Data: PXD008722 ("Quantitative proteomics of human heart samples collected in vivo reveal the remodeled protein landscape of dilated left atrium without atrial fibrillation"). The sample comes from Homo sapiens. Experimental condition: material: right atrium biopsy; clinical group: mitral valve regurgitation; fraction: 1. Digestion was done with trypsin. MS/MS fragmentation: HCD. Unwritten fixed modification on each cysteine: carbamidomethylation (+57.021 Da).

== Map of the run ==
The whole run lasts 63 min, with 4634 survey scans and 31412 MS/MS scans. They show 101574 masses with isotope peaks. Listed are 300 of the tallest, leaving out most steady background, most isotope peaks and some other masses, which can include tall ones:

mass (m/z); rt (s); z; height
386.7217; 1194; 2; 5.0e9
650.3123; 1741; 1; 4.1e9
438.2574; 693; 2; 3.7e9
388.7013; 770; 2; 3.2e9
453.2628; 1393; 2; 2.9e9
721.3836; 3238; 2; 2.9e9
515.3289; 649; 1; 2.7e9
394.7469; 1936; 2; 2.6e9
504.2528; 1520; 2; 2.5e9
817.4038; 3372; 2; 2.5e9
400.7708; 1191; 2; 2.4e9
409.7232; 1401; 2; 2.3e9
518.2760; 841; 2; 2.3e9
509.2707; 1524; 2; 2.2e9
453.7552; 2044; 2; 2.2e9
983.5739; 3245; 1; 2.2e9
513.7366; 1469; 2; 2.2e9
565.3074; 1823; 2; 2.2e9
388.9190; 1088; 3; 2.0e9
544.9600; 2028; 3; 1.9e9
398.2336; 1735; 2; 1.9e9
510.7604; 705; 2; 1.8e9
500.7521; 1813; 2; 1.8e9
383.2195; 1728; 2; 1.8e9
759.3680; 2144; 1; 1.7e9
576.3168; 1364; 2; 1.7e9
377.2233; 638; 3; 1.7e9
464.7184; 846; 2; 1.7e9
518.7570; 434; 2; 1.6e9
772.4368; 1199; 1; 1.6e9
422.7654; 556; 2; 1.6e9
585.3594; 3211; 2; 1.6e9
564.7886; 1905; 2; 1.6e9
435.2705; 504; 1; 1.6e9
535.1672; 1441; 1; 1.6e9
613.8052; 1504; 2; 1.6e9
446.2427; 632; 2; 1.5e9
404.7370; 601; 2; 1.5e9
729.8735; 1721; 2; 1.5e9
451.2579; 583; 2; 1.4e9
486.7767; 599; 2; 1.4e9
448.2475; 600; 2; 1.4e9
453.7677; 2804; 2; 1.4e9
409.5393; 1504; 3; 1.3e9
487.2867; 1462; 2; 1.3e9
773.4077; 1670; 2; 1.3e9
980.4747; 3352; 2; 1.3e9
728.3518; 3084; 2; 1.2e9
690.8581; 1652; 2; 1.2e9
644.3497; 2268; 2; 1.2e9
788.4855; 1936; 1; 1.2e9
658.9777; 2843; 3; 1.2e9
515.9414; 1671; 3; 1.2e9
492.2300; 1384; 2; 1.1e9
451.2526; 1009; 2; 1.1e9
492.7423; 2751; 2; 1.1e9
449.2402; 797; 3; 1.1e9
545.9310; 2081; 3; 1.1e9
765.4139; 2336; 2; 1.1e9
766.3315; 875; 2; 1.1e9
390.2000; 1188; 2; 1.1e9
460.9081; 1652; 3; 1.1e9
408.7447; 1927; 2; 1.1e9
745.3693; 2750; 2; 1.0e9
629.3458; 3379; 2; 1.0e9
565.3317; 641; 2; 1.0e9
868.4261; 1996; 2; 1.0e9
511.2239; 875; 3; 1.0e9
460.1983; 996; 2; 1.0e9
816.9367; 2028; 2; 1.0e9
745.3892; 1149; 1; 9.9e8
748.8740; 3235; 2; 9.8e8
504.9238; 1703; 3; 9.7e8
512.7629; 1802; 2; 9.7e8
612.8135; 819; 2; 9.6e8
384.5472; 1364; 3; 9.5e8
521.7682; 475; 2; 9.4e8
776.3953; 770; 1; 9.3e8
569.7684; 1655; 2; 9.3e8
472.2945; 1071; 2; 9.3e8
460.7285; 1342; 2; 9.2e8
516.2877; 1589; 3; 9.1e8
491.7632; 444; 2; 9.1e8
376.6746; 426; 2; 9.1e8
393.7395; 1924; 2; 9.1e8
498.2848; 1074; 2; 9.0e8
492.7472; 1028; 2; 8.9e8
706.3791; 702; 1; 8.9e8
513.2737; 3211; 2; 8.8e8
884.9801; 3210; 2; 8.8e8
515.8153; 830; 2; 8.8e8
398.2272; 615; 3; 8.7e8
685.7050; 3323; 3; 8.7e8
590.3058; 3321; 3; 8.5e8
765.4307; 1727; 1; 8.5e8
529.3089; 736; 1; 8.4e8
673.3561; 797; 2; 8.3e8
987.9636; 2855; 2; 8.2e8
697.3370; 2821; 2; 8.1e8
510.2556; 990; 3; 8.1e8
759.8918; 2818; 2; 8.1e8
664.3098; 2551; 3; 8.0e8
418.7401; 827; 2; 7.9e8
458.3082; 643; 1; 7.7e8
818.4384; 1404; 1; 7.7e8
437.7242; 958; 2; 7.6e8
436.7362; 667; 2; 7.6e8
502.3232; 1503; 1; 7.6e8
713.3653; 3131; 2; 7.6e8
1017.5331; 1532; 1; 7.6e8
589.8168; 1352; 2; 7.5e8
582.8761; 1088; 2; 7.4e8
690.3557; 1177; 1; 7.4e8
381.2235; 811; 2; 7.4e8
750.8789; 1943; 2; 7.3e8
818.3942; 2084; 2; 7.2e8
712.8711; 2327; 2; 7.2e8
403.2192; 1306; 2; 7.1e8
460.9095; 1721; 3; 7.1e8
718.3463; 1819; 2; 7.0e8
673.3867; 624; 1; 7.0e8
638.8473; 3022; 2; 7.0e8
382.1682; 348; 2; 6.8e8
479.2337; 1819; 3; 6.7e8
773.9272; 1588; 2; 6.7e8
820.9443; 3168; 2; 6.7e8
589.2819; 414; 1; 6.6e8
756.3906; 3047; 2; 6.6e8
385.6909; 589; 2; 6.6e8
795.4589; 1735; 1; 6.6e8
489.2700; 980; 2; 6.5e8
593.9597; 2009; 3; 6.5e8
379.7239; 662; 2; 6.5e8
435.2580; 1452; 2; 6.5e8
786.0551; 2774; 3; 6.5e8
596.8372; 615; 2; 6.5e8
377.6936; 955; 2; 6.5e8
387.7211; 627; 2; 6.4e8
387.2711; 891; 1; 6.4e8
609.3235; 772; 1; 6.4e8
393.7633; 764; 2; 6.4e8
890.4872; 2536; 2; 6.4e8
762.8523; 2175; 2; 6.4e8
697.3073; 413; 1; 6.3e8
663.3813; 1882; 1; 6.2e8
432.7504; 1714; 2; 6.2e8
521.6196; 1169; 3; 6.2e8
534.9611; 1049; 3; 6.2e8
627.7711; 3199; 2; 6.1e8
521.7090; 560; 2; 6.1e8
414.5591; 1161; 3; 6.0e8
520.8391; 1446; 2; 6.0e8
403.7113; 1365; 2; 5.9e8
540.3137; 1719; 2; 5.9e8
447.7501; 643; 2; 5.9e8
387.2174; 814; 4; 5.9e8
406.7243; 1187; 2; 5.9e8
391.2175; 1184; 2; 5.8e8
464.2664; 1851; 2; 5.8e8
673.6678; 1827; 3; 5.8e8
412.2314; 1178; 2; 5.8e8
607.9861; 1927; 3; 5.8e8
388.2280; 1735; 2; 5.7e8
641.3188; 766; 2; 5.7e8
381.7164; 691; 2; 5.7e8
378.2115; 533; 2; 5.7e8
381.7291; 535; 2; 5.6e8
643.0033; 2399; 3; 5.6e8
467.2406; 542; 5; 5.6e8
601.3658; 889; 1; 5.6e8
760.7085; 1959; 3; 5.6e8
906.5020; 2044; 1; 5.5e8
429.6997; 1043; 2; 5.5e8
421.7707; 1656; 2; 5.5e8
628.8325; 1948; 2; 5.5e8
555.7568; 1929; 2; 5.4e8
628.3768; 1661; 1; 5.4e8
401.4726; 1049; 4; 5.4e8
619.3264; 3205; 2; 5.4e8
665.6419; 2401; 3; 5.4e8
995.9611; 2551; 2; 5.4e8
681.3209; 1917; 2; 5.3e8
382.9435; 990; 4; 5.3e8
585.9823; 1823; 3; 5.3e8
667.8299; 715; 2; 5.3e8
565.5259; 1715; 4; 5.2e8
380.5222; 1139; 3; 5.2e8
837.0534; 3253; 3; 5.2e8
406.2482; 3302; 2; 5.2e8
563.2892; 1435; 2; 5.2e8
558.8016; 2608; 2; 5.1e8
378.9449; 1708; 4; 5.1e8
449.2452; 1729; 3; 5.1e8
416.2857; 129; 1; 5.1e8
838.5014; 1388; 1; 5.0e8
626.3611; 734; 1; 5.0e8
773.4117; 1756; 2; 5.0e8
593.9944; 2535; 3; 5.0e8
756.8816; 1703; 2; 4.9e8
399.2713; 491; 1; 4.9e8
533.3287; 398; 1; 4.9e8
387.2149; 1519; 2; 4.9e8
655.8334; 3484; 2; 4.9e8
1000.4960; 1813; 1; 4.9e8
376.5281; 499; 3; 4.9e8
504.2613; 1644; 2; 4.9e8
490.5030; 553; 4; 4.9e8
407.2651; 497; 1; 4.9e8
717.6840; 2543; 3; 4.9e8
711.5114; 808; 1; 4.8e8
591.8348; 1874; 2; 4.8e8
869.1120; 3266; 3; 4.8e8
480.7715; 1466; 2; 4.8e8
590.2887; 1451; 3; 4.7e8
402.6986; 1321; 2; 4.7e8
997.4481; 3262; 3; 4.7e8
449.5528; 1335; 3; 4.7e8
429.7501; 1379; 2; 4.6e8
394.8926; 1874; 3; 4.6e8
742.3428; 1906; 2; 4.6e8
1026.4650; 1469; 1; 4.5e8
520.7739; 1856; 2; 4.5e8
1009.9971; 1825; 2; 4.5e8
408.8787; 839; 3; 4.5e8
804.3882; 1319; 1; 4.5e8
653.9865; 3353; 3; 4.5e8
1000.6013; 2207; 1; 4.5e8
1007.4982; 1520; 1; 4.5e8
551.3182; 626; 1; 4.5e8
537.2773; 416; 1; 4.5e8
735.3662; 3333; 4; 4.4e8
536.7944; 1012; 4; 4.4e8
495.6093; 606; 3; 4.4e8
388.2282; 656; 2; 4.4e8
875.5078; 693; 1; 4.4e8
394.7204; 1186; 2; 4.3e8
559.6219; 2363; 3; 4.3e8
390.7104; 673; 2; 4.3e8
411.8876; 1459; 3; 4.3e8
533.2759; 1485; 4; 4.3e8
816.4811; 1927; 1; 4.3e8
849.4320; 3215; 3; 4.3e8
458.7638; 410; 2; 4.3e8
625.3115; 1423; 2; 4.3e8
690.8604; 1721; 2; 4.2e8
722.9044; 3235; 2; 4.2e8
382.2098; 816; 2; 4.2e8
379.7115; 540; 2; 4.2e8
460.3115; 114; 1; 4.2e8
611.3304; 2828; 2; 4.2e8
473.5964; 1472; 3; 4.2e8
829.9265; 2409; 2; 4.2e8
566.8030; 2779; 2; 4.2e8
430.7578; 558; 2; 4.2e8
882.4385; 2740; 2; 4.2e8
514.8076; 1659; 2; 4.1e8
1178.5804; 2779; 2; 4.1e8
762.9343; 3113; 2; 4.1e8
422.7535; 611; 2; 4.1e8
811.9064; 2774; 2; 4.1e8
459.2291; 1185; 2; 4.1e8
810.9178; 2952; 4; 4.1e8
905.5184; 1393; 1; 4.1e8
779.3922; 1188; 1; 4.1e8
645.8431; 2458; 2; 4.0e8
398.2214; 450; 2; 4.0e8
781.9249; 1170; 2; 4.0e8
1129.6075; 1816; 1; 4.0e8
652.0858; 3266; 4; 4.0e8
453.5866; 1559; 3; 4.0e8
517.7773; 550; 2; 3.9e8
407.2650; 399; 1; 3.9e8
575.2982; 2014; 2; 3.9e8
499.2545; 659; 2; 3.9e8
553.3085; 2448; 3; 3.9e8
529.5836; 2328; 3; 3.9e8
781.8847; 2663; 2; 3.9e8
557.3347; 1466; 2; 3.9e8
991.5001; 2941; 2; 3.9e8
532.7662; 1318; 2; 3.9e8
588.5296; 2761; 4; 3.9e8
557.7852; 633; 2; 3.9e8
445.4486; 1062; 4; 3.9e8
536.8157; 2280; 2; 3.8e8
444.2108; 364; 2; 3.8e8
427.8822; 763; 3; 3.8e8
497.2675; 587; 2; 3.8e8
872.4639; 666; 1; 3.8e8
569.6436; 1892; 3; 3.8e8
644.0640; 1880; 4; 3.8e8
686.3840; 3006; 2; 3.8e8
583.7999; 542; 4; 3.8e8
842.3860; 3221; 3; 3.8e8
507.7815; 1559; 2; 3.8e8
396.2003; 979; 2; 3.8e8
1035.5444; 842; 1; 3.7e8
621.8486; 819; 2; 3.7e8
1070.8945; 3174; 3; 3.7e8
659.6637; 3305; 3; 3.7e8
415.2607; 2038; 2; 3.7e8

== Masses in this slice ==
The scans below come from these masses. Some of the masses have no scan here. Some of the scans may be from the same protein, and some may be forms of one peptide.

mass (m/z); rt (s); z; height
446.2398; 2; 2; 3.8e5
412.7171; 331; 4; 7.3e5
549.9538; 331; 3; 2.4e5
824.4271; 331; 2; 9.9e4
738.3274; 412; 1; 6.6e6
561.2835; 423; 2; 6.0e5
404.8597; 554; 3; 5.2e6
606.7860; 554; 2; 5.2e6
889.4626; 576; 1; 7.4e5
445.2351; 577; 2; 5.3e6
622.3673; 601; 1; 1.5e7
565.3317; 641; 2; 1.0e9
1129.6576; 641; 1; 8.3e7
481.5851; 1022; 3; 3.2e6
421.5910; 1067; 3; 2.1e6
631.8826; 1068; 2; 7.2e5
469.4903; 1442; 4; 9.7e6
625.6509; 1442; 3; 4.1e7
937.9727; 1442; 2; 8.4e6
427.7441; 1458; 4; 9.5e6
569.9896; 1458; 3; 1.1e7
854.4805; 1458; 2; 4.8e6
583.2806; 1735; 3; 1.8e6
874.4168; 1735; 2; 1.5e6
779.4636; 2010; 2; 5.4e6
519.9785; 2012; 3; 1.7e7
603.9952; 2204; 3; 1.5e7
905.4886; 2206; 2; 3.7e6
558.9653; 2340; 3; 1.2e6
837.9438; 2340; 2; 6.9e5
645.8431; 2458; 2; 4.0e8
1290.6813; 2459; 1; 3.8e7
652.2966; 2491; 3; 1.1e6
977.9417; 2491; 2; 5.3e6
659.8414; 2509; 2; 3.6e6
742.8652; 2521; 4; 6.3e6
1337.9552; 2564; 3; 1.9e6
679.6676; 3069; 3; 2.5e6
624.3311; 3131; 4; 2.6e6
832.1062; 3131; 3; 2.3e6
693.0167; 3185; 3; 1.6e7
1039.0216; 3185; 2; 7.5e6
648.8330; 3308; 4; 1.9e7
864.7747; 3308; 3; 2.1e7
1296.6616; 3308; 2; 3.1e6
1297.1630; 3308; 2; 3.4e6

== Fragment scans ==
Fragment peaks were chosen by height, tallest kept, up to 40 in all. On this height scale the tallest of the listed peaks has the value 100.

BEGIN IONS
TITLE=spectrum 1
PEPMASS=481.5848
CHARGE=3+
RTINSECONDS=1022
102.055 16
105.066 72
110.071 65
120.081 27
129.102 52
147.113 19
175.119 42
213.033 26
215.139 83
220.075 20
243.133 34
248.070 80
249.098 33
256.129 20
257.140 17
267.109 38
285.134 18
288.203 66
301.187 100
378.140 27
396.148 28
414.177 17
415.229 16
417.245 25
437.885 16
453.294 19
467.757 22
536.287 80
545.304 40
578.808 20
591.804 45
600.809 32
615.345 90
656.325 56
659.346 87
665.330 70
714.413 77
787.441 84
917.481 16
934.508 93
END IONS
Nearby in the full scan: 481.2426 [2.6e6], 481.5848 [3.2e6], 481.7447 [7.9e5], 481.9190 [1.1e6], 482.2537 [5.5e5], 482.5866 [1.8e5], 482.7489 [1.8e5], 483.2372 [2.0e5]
Assignments: y7 at 934.508, y5 at 659.346, y6 at 787.441, a2 at 215.139, y8++ at 536.287, y10++ at 665.330, y2 at 288.203, immonium H at 110.071, y10-H2O++ at 656.325, y9-H2O++ at 591.804, y1 at 175.119, y4 at 545.304, internal EH at 267.109, b2 at 243.133, internal EH-H2O at 249.098, y9++ at 600.809, internal EEH at 396.148, immonium F at 120.081, internal EEH-H2O at 378.140, y3 at 417.245, y7++ at 467.757, internal HF at 285.134, internal EHF at 414.177, internal HF-CO at 257.140, immonium E at 102.055, y7-NH3 at 917.481
Sequences that fit: {"LEEHFKNQELR": "99%"}
Likely interfering peptide: SCVSLNPGK, charge 2, m/z 481.24; its peaks: y1 at 147.113, b2 at 248.070, y3 at 301.187, y4 at 415.229, y6 at 615.345, y7 at 714.413

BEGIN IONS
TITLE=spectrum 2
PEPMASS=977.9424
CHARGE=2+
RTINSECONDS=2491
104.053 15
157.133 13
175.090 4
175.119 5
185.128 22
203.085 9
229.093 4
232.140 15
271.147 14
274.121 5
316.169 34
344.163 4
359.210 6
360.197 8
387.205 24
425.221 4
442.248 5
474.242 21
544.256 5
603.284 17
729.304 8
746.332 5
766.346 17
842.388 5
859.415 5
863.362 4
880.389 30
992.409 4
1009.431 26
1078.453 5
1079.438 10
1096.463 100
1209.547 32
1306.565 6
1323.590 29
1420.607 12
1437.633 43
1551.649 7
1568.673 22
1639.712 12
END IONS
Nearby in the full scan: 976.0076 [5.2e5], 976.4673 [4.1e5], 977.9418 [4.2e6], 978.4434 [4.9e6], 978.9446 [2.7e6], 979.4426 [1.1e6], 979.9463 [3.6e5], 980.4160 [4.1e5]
Assignments: y9 at 1096.463, y12 at 1437.633, b3 at 316.169, y10 at 1209.547, y7 at 880.389, y11 at 1323.590, y8 at 1009.431, b4 at 387.205, b2 at 185.128, y13 at 1568.673, y4 at 474.242, y6 at 766.346, y5 at 603.284, immonium M at 104.053, y2 at 232.140, a2 at 157.133, y14 at 1639.712, y12-NH3 at 1420.607, y9-NH3 at 1079.438, internal MA at 203.085, b7-NH3 at 729.304, y3 at 360.197, y13-NH3 at 1551.649, y11-NH3 at 1306.565, a4 at 359.210, y1 at 175.119, y9-H2O at 1078.453, b8 at 859.415, b7 at 746.332, b8-NH3 at 842.388, internal MA-CO at 175.090, y8-NH3 at 992.409, internal NN at 229.093, y7-NH3 at 863.362
Sequences that fit: {"ALMAMNNLSENYENQGR": "99%"}

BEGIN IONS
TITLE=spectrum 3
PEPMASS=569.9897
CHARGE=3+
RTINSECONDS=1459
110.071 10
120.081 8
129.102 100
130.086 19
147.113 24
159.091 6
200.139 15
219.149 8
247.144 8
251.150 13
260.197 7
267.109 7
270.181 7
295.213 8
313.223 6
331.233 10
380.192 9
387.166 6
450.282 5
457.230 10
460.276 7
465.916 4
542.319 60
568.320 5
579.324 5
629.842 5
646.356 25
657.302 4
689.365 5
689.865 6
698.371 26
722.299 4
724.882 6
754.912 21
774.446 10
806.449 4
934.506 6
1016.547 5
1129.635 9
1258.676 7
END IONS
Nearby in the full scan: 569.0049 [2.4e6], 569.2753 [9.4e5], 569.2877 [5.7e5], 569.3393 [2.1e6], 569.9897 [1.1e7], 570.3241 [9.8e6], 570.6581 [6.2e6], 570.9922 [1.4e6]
Assignments: y1-H2O at 129.102, y11++ at 698.371, y5 at 646.356, y1 at 147.113, y12++ at 754.912, y1-NH3 at 130.086, b2 at 200.139, internal LH at 251.150, immonium H at 110.071, y6 at 774.446, y3 at 331.233, internal LHE at 380.192, y9 at 1129.635, b3-H2O at 295.213, y2 at 260.197, y10 at 1258.676, internal HE at 267.109, y4 at 460.276, b11++ isotope at 689.865, b8 at 934.506, b12++ at 724.882, immonium W at 159.091, internal WEA at 387.166, b3 at 313.223, y10++ at 629.842, b11++ at 689.365, y8 at 1016.547, b5 at 579.324, b4 at 450.282, b7 at 806.449, y11+++ at 465.916
Sequences that fit: {"AKLHELNQKWEALK": "99%"}

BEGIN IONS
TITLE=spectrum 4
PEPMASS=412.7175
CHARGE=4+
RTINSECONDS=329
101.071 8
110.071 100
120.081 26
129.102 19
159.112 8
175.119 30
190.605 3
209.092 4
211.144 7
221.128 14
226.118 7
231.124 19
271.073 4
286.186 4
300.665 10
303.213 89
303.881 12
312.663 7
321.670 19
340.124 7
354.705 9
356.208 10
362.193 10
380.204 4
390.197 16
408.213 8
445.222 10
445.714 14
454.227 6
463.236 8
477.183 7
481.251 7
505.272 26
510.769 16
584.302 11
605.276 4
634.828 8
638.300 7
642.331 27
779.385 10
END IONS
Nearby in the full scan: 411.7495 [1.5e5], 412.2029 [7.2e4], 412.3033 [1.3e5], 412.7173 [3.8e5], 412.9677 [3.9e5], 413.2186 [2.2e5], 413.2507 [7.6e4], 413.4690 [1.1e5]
Assignments: immonium H at 110.071, y2 at 303.213, y1 at 175.119, y5 at 642.331, immonium F at 120.081, y4 at 505.272, y5++ at 321.670, y6++ at 390.197, y8++ at 510.769, y7-NH3++ at 445.714, y9++ at 584.302, b3-H2O at 362.193, y7-H2O++ at 445.222, y6 at 779.385, b4-H2O at 463.236, immonium Q at 101.071, y10++ at 634.828, precursor-H2O++++ at 408.213, y5-H2O++ at 312.663, b2-NH3 at 226.118, b4 at 481.251, internal HSD at 340.124, internal HHSD at 477.183, y7++ at 454.227, b3 at 380.204, y2-NH3 at 286.186, b3++ at 190.605
Sequences that fit: {"NKHTFLQHHSDKR": "98%"}

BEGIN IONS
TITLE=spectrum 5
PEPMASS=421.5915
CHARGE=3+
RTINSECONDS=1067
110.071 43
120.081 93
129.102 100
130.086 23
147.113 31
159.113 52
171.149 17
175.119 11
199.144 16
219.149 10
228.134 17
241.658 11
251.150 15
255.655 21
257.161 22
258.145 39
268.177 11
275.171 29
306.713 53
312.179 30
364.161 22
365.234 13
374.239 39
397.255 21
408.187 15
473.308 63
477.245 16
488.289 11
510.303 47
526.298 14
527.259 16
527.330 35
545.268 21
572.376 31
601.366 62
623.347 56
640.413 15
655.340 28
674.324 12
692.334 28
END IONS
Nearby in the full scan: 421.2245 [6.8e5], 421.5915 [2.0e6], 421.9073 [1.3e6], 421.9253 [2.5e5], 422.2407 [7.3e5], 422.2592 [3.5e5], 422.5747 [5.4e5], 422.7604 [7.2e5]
Assignments: y1-H2O at 129.102, y5 at 623.347, b4-NH3 at 510.303, immonium H at 110.071, b4 at 527.330, y1 at 147.113, y5++ at 312.179, y1-NH3 at 130.086, internal PEH at 364.161, y3 at 397.255, b4-NH3++ at 255.655, internal LPEH at 477.245, b5 at 640.413, y4 at 526.298, b2-NH3 at 268.177
Sequences that fit: {"KRLELPEHLK": "99%"}
Likely interfering peptide: GKGASGSFVVVQK, charge 3, m/z 421.91; its peaks: y2 at 275.171, y3 at 374.239, y4 at 473.308, b7 at 545.268, y5 at 572.376, b8 at 692.334

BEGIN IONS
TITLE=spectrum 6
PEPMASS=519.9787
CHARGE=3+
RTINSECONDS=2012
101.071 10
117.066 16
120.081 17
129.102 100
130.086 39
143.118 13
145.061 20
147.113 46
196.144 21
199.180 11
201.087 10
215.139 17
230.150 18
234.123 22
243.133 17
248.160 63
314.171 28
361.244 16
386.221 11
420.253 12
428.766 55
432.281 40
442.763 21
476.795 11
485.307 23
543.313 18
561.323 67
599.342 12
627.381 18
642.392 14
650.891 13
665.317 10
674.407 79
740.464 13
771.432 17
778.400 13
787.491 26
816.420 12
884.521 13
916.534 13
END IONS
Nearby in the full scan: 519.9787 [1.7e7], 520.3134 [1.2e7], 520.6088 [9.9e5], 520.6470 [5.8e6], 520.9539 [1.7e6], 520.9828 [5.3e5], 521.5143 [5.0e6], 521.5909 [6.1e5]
Assignments: y1-H2O at 129.102, y6 at 674.407, y5 at 561.323, y2 at 248.160, y1 at 147.113, y4 at 432.281, y1-NH3 at 130.086, internal LEA at 314.171, y7 at 787.491, b8++ at 442.763, b2 at 145.061, y5-H2O at 543.313, a3 at 230.150, internal EL at 243.133, b7 at 771.432, internal LT at 215.139, y3 at 361.244, a2 at 117.066, b6 at 642.392, y8 at 916.534, b8 at 884.521, y11++ at 650.891, b11++ at 599.342, b7++ at 386.221, immonium Q at 101.071, internal EA at 201.087
Sequences that fit: {"SGLKKQELLEALTK": "99%"}

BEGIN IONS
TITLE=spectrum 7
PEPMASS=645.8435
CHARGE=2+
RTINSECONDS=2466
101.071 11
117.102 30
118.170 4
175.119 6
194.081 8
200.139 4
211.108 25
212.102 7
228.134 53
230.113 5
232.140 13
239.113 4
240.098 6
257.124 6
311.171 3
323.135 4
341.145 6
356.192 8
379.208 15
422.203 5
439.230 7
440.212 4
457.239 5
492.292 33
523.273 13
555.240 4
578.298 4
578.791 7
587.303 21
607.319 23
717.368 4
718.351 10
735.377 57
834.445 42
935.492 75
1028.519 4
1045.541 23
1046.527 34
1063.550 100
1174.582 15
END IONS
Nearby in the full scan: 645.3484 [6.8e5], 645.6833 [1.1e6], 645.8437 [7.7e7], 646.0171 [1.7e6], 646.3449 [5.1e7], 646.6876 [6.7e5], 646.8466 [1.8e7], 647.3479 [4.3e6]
Assignments: y9 at 1063.550, y8 at 935.492, y6 at 735.377, b2 at 228.134, y7 at 834.445, y9-NH3 at 1046.527, y4 at 492.292, b2-NH3 at 211.108, y9-H2O at 1045.541, y5 at 607.319, y10-H2O++ at 587.303, y10-NH3 at 1174.582, y3 at 379.208, y2 at 232.140, y9-H2O++ at 523.273, immonium Q at 101.071, y6-NH3 at 718.351, b3 at 356.192, b4-H2O at 439.230, internal QT-H2O at 212.102, y1 at 175.119, internal QQ at 257.124, internal QT at 230.113, b4 at 457.239, y6-H2O at 717.368, a2 at 200.139, b4-NH3 at 440.212
Sequences that fit: {"VQQTVQDLFGR": "99%"}

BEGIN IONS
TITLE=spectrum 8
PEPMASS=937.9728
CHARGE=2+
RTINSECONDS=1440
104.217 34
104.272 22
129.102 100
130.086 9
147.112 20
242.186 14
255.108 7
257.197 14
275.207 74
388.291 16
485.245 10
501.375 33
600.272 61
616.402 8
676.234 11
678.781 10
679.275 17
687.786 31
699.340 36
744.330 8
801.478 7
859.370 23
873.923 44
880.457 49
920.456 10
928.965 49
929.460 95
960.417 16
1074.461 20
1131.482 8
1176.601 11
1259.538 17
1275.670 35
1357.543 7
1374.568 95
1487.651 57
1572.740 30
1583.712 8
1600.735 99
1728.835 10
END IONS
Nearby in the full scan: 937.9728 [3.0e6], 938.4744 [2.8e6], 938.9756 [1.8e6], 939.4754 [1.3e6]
Assignments: y1-H2O at 129.102, b14 at 1600.735, b12 at 1374.568, precursor-NH3++ at 929.460, y2 at 275.207, b5 at 600.272, b13 at 1487.651, y15++ at 880.457, precursor-H2O++ at 928.965, b6 at 699.340, y11 at 1275.670, y4 at 501.375, b12++ at 687.786, a14 at 1572.740, b7 at 859.370, b9 at 1074.461, y1 at 147.112, b12-NH3++ at 679.275, b11 at 1259.538, y3 at 388.291, b8 at 960.417, y2-H2O at 257.197, internal IK at 242.186, y10 at 1176.601, b12-H2O++ at 678.781, b15 at 1728.835, b4 at 485.245, y1-NH3 at 130.086, b10 at 1131.482, b13++ at 744.330, y5 at 616.402, b14-NH3 at 1583.712, b12-NH3 at 1357.543, b2-NH3 at 255.108, y7 at 801.478
Sequences that fit: {"DRVNDVCTNGQDLIKK": "99%"}

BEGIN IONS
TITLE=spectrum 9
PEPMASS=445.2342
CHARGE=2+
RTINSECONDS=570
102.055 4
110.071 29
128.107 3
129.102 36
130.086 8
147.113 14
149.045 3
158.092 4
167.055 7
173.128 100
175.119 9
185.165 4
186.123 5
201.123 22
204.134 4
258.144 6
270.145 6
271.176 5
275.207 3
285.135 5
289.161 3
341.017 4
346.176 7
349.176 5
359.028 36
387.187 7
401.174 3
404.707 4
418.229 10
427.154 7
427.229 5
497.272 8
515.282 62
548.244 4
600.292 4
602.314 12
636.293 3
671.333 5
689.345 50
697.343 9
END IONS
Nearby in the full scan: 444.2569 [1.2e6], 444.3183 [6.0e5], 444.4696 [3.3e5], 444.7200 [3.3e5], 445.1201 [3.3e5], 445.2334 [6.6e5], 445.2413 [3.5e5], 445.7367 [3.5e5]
Assignments: a2 at 173.128, y5 at 515.282, y7 at 689.345, y1-H2O at 129.102, b2 at 201.123, y1 at 147.113, y6 at 602.314, y4 at 418.229, y1-NH3 at 130.086, y5-H2O at 497.272, y5++ at 258.144, b3-H2O at 270.145, y7-H2O at 671.333
Sequences that fit: {"SLSSPPSSK": "99%"}

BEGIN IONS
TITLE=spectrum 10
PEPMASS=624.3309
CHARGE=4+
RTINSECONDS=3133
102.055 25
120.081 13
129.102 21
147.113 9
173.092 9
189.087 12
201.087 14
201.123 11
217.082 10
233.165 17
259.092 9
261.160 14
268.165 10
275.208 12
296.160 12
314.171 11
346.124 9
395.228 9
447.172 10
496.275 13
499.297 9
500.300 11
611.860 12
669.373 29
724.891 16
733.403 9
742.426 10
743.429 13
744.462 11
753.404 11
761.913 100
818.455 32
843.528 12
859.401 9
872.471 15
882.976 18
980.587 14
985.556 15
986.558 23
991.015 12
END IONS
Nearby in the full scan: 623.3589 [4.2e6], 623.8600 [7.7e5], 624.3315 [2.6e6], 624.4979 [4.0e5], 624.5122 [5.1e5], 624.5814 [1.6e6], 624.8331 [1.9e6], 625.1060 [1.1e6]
Assignments: y13++ at 761.913, y14++ at 818.455, y11++ at 669.373, a1 at 102.055, y1-H2O at 129.102, y15++ at 882.976, y12-NH3++ at 724.891, y8 at 980.587, b2 at 201.087, b5-H2O at 496.275, y10++ at 611.860, y17++ at 991.015, y7 at 843.528, internal TS at 189.087, b3-H2O at 296.160, y2 at 275.208, y13-NH3++ at 753.404, y6 at 744.462, b3 at 314.171, internal VT at 201.123, internal TSEE at 447.172, internal SE at 217.082, a2 at 173.092, y1 at 147.113, y12++ at 733.403, internal SEE at 346.124, b8 at 859.401, internal EE at 259.092, b4-H2O at 395.228
Sequences that fit: {"EAIVTSEELGQDLEHVEVLQKK": "99%"}

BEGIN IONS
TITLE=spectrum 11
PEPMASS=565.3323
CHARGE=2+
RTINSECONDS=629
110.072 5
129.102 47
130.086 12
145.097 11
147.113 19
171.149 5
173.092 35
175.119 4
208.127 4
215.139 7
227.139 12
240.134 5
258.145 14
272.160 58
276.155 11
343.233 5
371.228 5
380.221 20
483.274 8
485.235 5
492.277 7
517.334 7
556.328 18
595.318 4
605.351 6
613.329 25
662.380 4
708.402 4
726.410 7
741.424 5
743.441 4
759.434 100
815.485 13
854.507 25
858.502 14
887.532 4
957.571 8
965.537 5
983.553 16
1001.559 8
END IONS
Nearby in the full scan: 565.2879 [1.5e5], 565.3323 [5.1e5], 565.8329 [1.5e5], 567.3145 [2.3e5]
Assignments: y8 at 759.434, b3 at 272.160, y1-H2O at 129.102, b2 at 173.092, y8++ at 380.221, y1 at 147.113, precursor-H2O++ at 556.328, b11 at 983.553, y9 at 858.502, y1-NH3 at 130.086, a2 at 145.097, y10 at 957.571, b11-H2O++ at 483.274, b11++ at 492.277, b4 at 371.228, internal PGTSAA at 485.235, y8-H2O at 741.424, b11-H2O at 965.537, a4 at 343.233, y7 at 662.380
Sequences that fit: {"TAVVPGTSAAKK": "95%"}

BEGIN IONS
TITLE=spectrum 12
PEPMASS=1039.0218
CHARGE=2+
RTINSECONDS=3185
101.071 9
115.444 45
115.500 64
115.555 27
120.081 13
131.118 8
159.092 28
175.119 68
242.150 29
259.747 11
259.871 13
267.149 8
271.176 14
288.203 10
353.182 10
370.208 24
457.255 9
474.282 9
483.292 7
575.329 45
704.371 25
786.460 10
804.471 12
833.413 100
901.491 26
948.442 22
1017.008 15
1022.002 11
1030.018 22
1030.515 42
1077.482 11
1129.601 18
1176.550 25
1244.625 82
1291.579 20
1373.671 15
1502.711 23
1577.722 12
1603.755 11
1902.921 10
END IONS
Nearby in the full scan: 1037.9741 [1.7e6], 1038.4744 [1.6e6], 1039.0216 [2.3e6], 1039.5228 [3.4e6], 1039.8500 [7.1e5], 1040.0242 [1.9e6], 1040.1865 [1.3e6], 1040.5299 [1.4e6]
Assignments: y6 at 833.413, b10 at 1244.625, y1 at 175.119, y4 at 575.329, precursor-NH3++ at 1030.515, b2 at 242.150, immonium W at 159.092, b7 at 901.491, y9 at 1176.550, y5 at 704.371, b3 at 370.208, b12 at 1502.711, precursor-H2O++ at 1030.018, y7 at 948.442, y10 at 1291.579, b9 at 1129.601, b11 at 1373.671, y2-NH3 at 271.176, immonium F at 120.081, y12-NH3 at 1577.722, b13 at 1603.755, y8 at 1077.482, b6 at 786.460, b3-NH3 at 353.182, b15 at 1902.921, y2 at 288.203, immonium Q at 101.071, y3-NH3 at 457.255, y3 at 474.282, b4 at 483.292
Sequences that fit: {"LQQLFRDVEDEETWIR": "99%"}

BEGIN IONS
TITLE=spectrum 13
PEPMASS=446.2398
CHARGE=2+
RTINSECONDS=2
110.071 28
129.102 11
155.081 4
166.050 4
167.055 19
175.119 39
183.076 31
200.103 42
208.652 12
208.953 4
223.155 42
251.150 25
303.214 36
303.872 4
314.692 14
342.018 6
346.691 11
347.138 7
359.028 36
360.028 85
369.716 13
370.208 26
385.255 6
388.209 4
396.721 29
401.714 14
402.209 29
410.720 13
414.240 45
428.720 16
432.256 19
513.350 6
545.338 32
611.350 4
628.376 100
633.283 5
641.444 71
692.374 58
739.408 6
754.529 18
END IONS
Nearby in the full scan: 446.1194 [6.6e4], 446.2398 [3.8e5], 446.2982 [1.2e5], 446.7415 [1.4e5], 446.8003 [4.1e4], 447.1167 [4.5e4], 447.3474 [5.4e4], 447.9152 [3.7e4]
Assignments: y5-CH4SO at 628.376, y5 at 692.374, precursor-CH4SO++ at 414.240, b2 at 200.103, y1 at 175.119, y2 at 303.214, y4 at 545.338, b2-NH3 at 183.076, y6-NH3++ at 402.209, y3 at 432.256, y6-H2O++ at 401.714, y5-CH4SO++ at 314.692, y6++ at 410.720, y5++ at 346.691, b3 at 347.138
Sequences that fit: {"AQM(ox)IEKR": "99%"}

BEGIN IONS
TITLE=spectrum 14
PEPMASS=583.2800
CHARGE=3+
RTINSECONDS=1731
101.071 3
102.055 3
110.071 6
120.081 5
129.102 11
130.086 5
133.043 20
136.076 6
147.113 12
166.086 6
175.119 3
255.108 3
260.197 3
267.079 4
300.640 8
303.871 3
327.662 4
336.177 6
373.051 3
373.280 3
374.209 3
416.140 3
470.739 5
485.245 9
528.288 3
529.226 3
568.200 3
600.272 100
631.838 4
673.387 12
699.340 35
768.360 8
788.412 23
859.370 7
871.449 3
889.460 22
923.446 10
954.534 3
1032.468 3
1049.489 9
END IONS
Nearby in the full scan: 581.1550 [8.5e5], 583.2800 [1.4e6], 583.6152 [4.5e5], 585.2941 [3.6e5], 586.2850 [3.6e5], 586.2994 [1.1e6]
Relative to scan 8, this peptide measures about 127.11 Da lighter. Recurring here: that scan's b4, b5, b6, b7 and y1. Moved by the same mass: that scan's y10 to 1049.489 (y9 here).
Assignments: b5 at 600.272, b6 at 699.340, y7 at 788.412, y8 at 889.460, immonium C(cam) at 133.043, y1 at 147.113, y6 at 673.387, y1-H2O at 129.102, y9 at 1049.489, b4 at 485.245, b5++ at 300.640, b7 at 859.370, y1-NH3 at 130.086, b2-NH3 at 255.108, y2 at 260.197, y3 at 373.280, b9-H2O++ at 529.226, y8-H2O at 871.449, internal N(deam)GQD at 416.140, immonium Q at 101.071, y9-NH3 at 1032.468
Sequences that fit: {"DRVNDVCTN(deam)GQDLIK": "99%"}

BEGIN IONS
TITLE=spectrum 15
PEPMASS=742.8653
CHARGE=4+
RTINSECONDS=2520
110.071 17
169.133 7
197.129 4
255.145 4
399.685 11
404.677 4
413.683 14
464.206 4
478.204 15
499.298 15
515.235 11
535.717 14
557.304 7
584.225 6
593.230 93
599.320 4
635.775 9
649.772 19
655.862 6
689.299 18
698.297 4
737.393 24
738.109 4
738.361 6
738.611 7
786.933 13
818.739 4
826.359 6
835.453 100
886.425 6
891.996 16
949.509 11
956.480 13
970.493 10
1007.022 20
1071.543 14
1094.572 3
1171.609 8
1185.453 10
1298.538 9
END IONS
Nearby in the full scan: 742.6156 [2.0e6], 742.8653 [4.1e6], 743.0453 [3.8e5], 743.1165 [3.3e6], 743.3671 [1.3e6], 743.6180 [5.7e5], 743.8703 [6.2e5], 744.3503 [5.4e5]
Assignments: no assignments
Sequences that fit: unidentified

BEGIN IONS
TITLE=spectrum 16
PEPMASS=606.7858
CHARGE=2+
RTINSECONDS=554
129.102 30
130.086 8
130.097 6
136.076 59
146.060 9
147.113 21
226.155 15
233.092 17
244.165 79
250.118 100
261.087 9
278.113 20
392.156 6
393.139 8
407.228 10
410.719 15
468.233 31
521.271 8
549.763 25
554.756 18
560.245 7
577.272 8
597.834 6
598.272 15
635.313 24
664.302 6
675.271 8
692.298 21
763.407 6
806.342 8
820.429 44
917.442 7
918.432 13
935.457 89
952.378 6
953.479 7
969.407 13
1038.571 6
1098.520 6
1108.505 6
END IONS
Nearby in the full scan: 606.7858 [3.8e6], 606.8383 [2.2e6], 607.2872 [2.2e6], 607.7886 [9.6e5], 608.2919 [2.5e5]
Assignments: a2 at 250.118, y8 at 935.457, y2 at 244.165, immonium Y at 136.076, y7 at 820.429, y8++ at 468.233, y1-H2O at 129.102, y9++ at 549.763, y5 at 635.313, b6 at 692.298, y1 at 147.113, b2 at 278.113, precursor-NH3++ at 598.272, y7++ at 410.719, y2-H2O at 226.155, b8 at 969.407, y8-NH3 at 918.432, y3 at 407.228, b2-NH3 at 261.087, y1-NH3 at 130.086, b3 at 393.139, y4 at 521.271, b6-NH3 at 675.271, b7 at 806.342, y8-H2O at 917.442, b5-H2O at 560.245, internal NNY at 392.156, y9 at 1098.520, a6 at 664.302, y6 at 763.407, b8-NH3 at 952.378
Sequences that fit: {"NYDGKNNYPK": "99%"}

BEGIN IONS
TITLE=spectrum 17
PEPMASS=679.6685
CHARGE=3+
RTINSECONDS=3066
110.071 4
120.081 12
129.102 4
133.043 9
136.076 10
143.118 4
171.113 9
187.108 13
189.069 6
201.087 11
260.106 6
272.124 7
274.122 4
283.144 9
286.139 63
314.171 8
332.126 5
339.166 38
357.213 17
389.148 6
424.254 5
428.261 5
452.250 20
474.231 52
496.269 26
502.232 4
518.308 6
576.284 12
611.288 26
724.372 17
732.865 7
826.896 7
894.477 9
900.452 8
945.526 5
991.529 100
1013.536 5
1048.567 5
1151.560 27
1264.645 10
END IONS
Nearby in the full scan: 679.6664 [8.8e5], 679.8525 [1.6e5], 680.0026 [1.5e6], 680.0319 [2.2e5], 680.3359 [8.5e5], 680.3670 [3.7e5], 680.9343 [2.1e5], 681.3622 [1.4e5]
Assignments: y9 at 991.529, b3 at 286.139, y4 at 474.231, y10 at 1151.560, y5 at 611.288, y9++ at 496.269, y6 at 724.372, y10++ at 576.284, internal AE at 201.087, y11 at 1264.645, b2 at 171.113, immonium C(cam) at 133.043, y8 at 894.477, internal AEL at 314.171, internal GDV at 272.124, y15++ at 826.896, y13++ at 732.865, internal GMA at 260.106, internal GM at 189.069, internal PGLLH at 518.308, internal GMAE at 389.148, internal MAE at 332.126, immonium H at 110.071, a2 at 143.118, internal LC at 274.122
Sequences that fit: {"LGDVGMAELCPGLLHPS(fo)SR": "45%", "LGDVGMAELCPGLLHPSS(fo)R": "45%"}
Same sequence; the site is what is uncertain.

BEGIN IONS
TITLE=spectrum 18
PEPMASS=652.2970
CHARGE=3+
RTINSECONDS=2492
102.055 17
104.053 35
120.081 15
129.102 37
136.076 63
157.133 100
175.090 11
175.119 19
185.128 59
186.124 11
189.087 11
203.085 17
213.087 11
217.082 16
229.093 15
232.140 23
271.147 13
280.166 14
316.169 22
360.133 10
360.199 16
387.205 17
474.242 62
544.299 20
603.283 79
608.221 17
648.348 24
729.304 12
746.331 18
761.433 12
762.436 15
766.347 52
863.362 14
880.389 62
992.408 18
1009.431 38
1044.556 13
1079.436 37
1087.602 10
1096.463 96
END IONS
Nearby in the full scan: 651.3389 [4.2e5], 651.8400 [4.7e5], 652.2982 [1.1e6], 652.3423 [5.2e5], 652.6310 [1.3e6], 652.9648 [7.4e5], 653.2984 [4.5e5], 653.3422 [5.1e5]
Same neutral mass as scan 2, at another charge and at about the same time. Recurring here: scan 2's y2, y3, y4, y5, y6, y7, y8 and y9.
Assignments: a2 at 157.133, y9 at 1096.463, y5 at 603.283, immonium Y at 136.076, y7 at 880.389, y4 at 474.242, b2 at 185.128, y6 at 766.347, y8 at 1009.431, y9-NH3 at 1079.436, immonium M at 104.053, y2 at 232.140, b3 at 316.169, y1 at 175.119, y8-NH3 at 992.408, b7 at 746.331, internal MA at 203.085, b4 at 387.205, immonium E at 102.055, internal SE at 217.082, y3 at 360.199, internal NN at 229.093, y7-NH3 at 863.362, b7-NH3 at 729.304, internal SE-CO at 189.087, internal MA-CO at 175.090, internal MNN at 360.133
Sequences that fit: {"ALMAMNNLSENYENQGR": "99%"}

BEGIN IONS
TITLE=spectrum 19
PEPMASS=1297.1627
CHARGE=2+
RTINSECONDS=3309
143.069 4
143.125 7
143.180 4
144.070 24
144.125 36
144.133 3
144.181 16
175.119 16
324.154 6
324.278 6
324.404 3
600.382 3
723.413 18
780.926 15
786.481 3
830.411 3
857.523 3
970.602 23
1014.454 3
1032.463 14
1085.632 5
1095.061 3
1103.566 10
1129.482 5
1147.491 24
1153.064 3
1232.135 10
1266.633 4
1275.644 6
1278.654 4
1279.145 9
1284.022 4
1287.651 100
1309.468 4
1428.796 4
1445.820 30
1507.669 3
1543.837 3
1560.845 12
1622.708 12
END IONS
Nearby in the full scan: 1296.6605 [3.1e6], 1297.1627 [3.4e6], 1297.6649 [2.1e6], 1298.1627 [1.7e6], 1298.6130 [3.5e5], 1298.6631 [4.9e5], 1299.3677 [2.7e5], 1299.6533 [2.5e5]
Assignments: precursor-H2O++ at 1287.651, y13 at 1445.820, b10 at 1147.491, y9 at 970.602, y13++ at 723.413, y1 at 175.119, y14++ at 780.926, b9 at 1032.463, y14 at 1560.845, b14 at 1622.708, y20++ at 1103.566, y22++ at 1232.135, y10 at 1085.632, b10-H2O at 1129.482, y13-NH3 at 1428.796, b21++ at 1153.064, y20-NH3++ at 1095.061, y8 at 857.523, y7 at 786.481, b9-H2O at 1014.454, b7 at 830.411, b13 at 1507.669, y5 at 600.382
Sequences that fit: {"EKEQLMASDDFGRDLASVQALLR via the M+1 peak": "99%"}

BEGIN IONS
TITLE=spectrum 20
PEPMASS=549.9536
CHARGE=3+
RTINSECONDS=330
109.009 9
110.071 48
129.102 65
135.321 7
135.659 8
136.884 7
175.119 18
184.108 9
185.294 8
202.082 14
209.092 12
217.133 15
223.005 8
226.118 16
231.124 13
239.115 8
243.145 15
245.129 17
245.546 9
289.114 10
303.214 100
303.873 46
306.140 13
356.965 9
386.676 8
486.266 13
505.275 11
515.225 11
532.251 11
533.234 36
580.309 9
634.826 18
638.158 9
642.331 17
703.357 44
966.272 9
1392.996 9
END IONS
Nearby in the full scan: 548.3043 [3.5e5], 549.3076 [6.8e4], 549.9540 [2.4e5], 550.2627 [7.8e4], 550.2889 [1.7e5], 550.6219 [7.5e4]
Same neutral mass as scan 4, in a different charge state and at about the same time. Shared peaks include that scan's y1, y2, y4, y5 and y10++.
Assignments: y2 at 303.214, immonium H at 110.071, y11++ at 703.357, y1 at 175.119, y10++ at 634.826, y5 at 642.331, b2-NH3 at 226.118, b2 at 243.145, y4 at 505.275, internal HT at 239.115
Sequences that fit: {"NKHTFLQHHSDKR": "99%"}

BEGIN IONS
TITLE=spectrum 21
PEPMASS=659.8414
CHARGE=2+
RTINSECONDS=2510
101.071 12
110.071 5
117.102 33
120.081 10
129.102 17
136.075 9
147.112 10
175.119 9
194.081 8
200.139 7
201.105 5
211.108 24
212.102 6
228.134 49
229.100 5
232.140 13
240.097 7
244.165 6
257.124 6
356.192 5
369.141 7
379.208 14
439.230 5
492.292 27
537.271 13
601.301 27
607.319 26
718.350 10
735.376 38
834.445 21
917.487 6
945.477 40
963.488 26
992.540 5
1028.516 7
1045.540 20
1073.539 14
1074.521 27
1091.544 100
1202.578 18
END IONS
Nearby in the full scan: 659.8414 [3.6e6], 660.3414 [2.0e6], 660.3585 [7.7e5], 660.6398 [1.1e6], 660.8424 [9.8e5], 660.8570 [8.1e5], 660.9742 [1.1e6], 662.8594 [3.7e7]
Relative to scan 7, the neutral mass is about 28.00 Da heavier. The peaks in common include that scan's b3, y1, y2, y3, y4, y5, y6 and y7. Moved by the same mass: that scan's y8 to 963.488, y9 to 1091.544.
Assignments: y9 at 1091.544, b2 at 228.134, y8-H2O at 945.477, y6 at 735.376, y4 at 492.292, y9-NH3 at 1074.521, y10-H2O++ at 601.301, y5 at 607.319, y8 at 963.488, b2-NH3 at 211.108, y7 at 834.445, y10-NH3 at 1202.578, y3 at 379.208, y9-H2O at 1073.539, y2 at 232.140, y9-H2O++ at 537.271, immonium Q at 101.071, immonium F at 120.081, y6-NH3 at 718.350, y1 at 175.119, a2 at 200.139, internal QQ at 257.124, b3 at 356.192
Sequences that fit: {"VQQT(fo)VQDLFGR": "90%"}

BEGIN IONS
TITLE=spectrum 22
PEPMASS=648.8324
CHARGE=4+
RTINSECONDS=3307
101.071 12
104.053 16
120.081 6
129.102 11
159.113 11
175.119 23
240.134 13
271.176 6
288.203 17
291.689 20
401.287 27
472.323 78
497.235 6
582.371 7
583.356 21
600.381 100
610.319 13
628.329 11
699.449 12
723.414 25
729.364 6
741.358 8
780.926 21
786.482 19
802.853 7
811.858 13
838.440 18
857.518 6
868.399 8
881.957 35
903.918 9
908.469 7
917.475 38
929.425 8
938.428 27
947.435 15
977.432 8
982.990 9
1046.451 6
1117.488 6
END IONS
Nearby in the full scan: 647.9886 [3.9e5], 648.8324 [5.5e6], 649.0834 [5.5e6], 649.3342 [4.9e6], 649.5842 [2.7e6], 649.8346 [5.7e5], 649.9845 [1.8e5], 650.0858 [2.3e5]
Assignments: y5 at 600.381, y4 at 472.323, y17++ at 917.475, y16++ at 881.957, b17-H2O++ at 938.428, y3 at 401.287, y13++ at 723.414, y1 at 175.119, y5-NH3 at 583.356, y14++ at 780.926, y7 at 786.482, y15++ at 838.440, y2 at 288.203, immonium M at 104.053, b17++ at 947.435, b2-H2O at 240.134, b14++ at 811.858, b5-H2O at 610.319, immonium Q at 101.071, y6 at 699.449, b5 at 628.329, b16++ at 903.918, y18++ at 982.990, b6-H2O at 741.358, b15++ at 868.399, y17-H2O++ at 908.469, b14-H2O++ at 802.853, b4-H2O at 497.235, immonium F at 120.081, y2-NH3 at 271.176, y8 at 857.518
Sequences that fit: {"EKEQLMASDDFGRDLASVQALLR": "99%"}

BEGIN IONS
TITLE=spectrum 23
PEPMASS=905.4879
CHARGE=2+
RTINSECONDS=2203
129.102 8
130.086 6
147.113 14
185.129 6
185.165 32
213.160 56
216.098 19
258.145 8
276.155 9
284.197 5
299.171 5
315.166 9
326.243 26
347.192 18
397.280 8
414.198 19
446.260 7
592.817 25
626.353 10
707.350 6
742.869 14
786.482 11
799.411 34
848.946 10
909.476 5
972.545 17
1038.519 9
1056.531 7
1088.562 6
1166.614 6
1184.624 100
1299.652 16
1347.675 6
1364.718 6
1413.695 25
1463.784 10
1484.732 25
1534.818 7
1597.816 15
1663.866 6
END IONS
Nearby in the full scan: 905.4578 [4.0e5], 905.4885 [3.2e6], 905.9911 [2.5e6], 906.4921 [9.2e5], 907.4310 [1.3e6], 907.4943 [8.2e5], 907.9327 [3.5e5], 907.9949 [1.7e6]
Assignments: y11 at 1184.624, b2 at 213.160, y15++ at 799.411, a2 at 185.165, b3 at 326.243, y11++ at 592.817, y13 at 1413.695, y14 at 1484.732, internal LAND at 414.198, y3 at 347.192, y9 at 972.545, y12 at 1299.652, y15 at 1597.816, y14++ at 742.869, y1 at 147.113, y7 at 786.482, b6 at 626.353, b14 at 1463.784, y16++ at 848.946, y2 at 276.155, y2-H2O at 258.145, y1-H2O at 129.102, b4 at 397.280, b15 at 1534.818, y4 at 446.260, internal LA at 185.129, b13 at 1364.718, y11-H2O at 1166.614, y13++ at 707.350, b16 at 1663.866, y1-NH3 at 130.086, internal LAN at 299.171, internal VLA at 284.197
Sequences that fit: {"IVLANDPDADRLAVAEK": "99%"}

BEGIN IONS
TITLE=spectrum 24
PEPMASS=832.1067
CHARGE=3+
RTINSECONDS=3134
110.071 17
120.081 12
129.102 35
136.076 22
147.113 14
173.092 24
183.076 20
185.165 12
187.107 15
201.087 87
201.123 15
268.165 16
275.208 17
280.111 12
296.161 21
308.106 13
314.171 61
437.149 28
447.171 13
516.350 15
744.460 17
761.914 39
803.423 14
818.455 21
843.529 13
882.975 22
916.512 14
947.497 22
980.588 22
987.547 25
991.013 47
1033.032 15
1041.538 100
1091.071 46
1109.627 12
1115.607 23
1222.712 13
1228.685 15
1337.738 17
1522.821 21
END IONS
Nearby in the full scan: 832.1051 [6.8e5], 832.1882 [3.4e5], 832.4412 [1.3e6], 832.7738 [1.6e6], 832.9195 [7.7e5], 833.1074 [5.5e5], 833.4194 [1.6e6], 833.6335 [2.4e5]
Same neutral mass as scan 10, at another charge and at about the same time. Shared peaks include that scan's y2, y6, y7, y8, y13++, y14++, y15++ and y17++.
Assignments: y18++ at 1041.538, b2 at 201.087, b3 at 314.171, y17++ at 991.013, y19++ at 1091.071, y13++ at 761.914, y1-H2O at 129.102, a2 at 173.092, y16++ at 947.497, y15++ at 882.975, y8 at 980.588, y13 at 1522.821, b3-H2O at 296.161, y14++ at 818.455, b2-H2O at 183.076, y6 at 744.460, immonium H at 110.071, y11 at 1337.738, y2 at 275.208, y18-NH3++ at 1033.032, y4 at 516.350, internal VT at 201.123, y1 at 147.113, y10 at 1222.712, internal TSEE at 447.171, y7 at 843.529, y9 at 1109.627
Sequences that fit: {"EAIVTSEELGQDLEHVEVLQKK": "99%"}

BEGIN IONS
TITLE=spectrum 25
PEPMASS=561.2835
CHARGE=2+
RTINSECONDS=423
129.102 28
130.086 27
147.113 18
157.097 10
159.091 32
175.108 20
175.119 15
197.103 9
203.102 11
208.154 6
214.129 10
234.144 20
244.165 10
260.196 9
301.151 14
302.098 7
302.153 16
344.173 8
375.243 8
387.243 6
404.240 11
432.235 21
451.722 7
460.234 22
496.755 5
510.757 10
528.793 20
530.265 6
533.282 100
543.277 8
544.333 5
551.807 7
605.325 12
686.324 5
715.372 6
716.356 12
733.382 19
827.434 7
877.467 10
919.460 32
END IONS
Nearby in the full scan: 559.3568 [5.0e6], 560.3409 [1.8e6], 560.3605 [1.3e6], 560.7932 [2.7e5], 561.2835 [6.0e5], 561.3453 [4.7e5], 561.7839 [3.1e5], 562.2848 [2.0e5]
Assignments: immonium W at 159.091, y7 at 919.460, y1-H2O at 129.102, y1-NH3 at 130.086, y7++ at 460.234, a2 at 175.108, y2 at 234.144, y6 at 733.382, y1 at 147.113, y5 at 605.325, y6-NH3 at 716.356, b2 at 203.102, y8++ at 510.757, y7-NH3++ at 451.722, y6-H2O at 715.372
Sequences that fit: {"TTWQNKESK": "99%"}

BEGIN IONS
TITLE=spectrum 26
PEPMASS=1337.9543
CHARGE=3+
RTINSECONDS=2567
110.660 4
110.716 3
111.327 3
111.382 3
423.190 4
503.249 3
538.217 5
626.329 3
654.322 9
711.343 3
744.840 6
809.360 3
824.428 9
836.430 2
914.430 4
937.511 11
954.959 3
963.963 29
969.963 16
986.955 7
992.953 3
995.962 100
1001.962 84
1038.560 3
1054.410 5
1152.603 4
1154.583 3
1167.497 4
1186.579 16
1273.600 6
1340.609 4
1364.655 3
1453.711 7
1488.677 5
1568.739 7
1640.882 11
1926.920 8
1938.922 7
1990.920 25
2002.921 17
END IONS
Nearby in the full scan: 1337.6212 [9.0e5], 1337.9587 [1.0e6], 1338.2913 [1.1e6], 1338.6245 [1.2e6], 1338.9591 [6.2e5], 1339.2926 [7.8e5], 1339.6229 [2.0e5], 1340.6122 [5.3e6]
Assignments: y16++ at 963.963, y16 at 1926.920, y15++ at 914.430, y19-NH3++ at 1154.583, y16-H2O++ at 954.959
Sequences that fit: {"FQDMMGHGSDYSLSEVLWVCANLFSDVQFKM(ox)SHK via the M+2 peak": "55%", "QYGSEGRFTFTSHTPGDHQICLHSNSTRM(ox)ALFAGGK": "15%"}
Another sequence also explains some of the peaks.

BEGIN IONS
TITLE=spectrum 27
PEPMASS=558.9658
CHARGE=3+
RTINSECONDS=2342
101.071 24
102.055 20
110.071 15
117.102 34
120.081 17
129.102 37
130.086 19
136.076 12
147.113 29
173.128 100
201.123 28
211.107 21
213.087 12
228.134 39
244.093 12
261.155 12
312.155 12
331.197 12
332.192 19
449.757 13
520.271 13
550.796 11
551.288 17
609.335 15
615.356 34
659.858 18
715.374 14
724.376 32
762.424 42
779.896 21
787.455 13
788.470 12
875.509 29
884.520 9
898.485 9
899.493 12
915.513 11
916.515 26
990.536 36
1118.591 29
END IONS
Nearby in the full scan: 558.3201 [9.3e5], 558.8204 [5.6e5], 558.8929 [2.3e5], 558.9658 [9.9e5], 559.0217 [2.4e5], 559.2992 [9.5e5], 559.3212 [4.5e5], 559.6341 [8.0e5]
Assignments: internal TV-CO at 173.128, y7 at 762.424, b2 at 228.134, y1-H2O at 129.102, y9 at 990.536, y6 at 615.356, y13++ at 724.376, y1 at 147.113, y10 at 1118.591, y8 at 875.509, internal TV at 201.123, immonium Q at 101.071, b2-NH3 at 211.107, y14-NH3++ at 779.896, y1-NH3 at 130.086, y12++ at 659.858, y10-NH3++ at 551.288, immonium F at 120.081, y11++ at 609.335, y13-H2O++ at 715.374, y3 at 331.197, internal QD at 244.093, y10-H2O++ at 550.796
Sequences that fit: {"VQQ(deam)TVQDLFGRAPSK": "99%"}

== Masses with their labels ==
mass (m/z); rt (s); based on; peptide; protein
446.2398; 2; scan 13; AQM(ox)IEKR; SPTAN1
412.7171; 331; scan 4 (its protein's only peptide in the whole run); NKHTFLQHHSDKR; PDGFRB (rests on one peptide)
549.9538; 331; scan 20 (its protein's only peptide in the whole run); NKHTFLQHHSDKR; PDGFRB (rests on one peptide)
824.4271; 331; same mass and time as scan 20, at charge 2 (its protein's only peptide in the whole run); NKHTFLQHHSDKR; PDGFRB (rests on one peptide)
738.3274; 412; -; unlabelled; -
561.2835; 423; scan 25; TTWQNKESK; LIMA1
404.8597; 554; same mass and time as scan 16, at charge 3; NYDGKNNYPK; PGM2
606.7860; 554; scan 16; NYDGKNNYPK; PGM2
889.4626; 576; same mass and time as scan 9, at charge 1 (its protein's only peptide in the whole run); SLSSPPSSK; NFIB (rests on one peptide)
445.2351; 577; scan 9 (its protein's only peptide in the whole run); SLSSPPSSK; NFIB (rests on one peptide)
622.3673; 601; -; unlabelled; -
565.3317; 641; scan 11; TAVVPGTSAAKK; ARMCX2
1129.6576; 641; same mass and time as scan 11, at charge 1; TAVVPGTSAAKK; ARMCX2
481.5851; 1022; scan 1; LEEHFKNQELR; IPO5
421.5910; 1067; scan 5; KRLELPEHLK; RFK
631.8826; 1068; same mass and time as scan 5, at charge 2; KRLELPEHLK; RFK
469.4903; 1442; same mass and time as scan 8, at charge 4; DRVNDVCTNGQDLIKK; SPTAN1
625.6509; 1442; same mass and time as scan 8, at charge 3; DRVNDVCTNGQDLIKK; SPTAN1
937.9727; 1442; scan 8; DRVNDVCTNGQDLIKK; SPTAN1
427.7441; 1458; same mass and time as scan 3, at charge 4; AKLHELNQKWEALK; SPTAN1
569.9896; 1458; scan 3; AKLHELNQKWEALK; SPTAN1
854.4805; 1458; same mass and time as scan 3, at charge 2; AKLHELNQKWEALK; SPTAN1
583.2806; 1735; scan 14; DRVNDVCTN(deam)GQDLIK; SPTAN1
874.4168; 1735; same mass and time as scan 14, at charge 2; DRVNDVCTN(deam)GQDLIK; SPTAN1
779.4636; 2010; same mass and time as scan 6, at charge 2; SGLKKQELLEALTK; XRCC6
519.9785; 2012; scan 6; SGLKKQELLEALTK; XRCC6
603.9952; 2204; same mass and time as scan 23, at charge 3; IVLANDPDADRLAVAEK; PGM2
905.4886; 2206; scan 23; IVLANDPDADRLAVAEK; PGM2
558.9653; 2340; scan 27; VQQ(deam)TVQDLFGRAPSK; HSPA9
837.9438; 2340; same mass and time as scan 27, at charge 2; VQQ(deam)TVQDLFGRAPSK; HSPA9
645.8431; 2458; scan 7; VQQTVQDLFGR; HSPA9
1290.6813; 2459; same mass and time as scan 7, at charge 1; VQQTVQDLFGR; HSPA9
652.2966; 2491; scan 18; ALMAMNNLSENYENQGR; ARMCX2
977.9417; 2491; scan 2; ALMAMNNLSENYENQGR; ARMCX2
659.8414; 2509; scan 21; VQQT(fo)VQDLFGR; HSPA9
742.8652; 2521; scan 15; unlabelled; -
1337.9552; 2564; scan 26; FQDMMGHGSDYSLSEVLWVCANLFSDVQFKM(ox)SHK via the M+2 peak (uncertain); XRCC6, if the peptide is right
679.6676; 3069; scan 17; LGDVGMAELCPGLLHPS(fo)SR (site uncertain); RNH1
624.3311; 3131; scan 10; EAIVTSEELGQDLEHVEVLQKK; SPTAN1
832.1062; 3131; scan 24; EAIVTSEELGQDLEHVEVLQKK; SPTAN1
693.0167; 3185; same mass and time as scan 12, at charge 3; LQQLFRDVEDEETWIR; SPTAN1
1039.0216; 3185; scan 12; LQQLFRDVEDEETWIR; SPTAN1
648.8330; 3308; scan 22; EKEQLMASDDFGRDLASVQALLR; SPTAN1
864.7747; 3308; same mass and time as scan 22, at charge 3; EKEQLMASDDFGRDLASVQALLR; SPTAN1
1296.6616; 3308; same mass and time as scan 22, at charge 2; EKEQLMASDDFGRDLASVQALLR; SPTAN1
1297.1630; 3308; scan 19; EKEQLMASDDFGRDLASVQALLR via the M+1 peak; SPTAN1

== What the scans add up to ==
- Scans 2, 11 and 18: 2 peptides of Armadillo repeat-containing X-linked protein 2 (ARMCX2, Q7L311). These scans cover residues 247-258 and 448-464 of its 632 residues.
- Scans 3, 8, 10, 12, 13, 14, 19, 22 and 24: 7 peptides of Spectrin alpha chain, non-erythrocytic 1 (SPTAN1, Q13813). These scans cover residues 169-190, 273-295, 786-801, 863-876, 1538-1544 and 1924-1939 of its 2472 residues.
- Scans 7, 21 and 27: 2 peptides of Stress-70 protein, mitochondrial (HSPA9, P38646). These scans cover residues 395-409 of its 679 residues.
- Scans 16 and 23: 2 peptides of Phosphopentomutase (PGM2, Q96G03). These scans cover residues 317-333 and 499-508 of its 612 residues.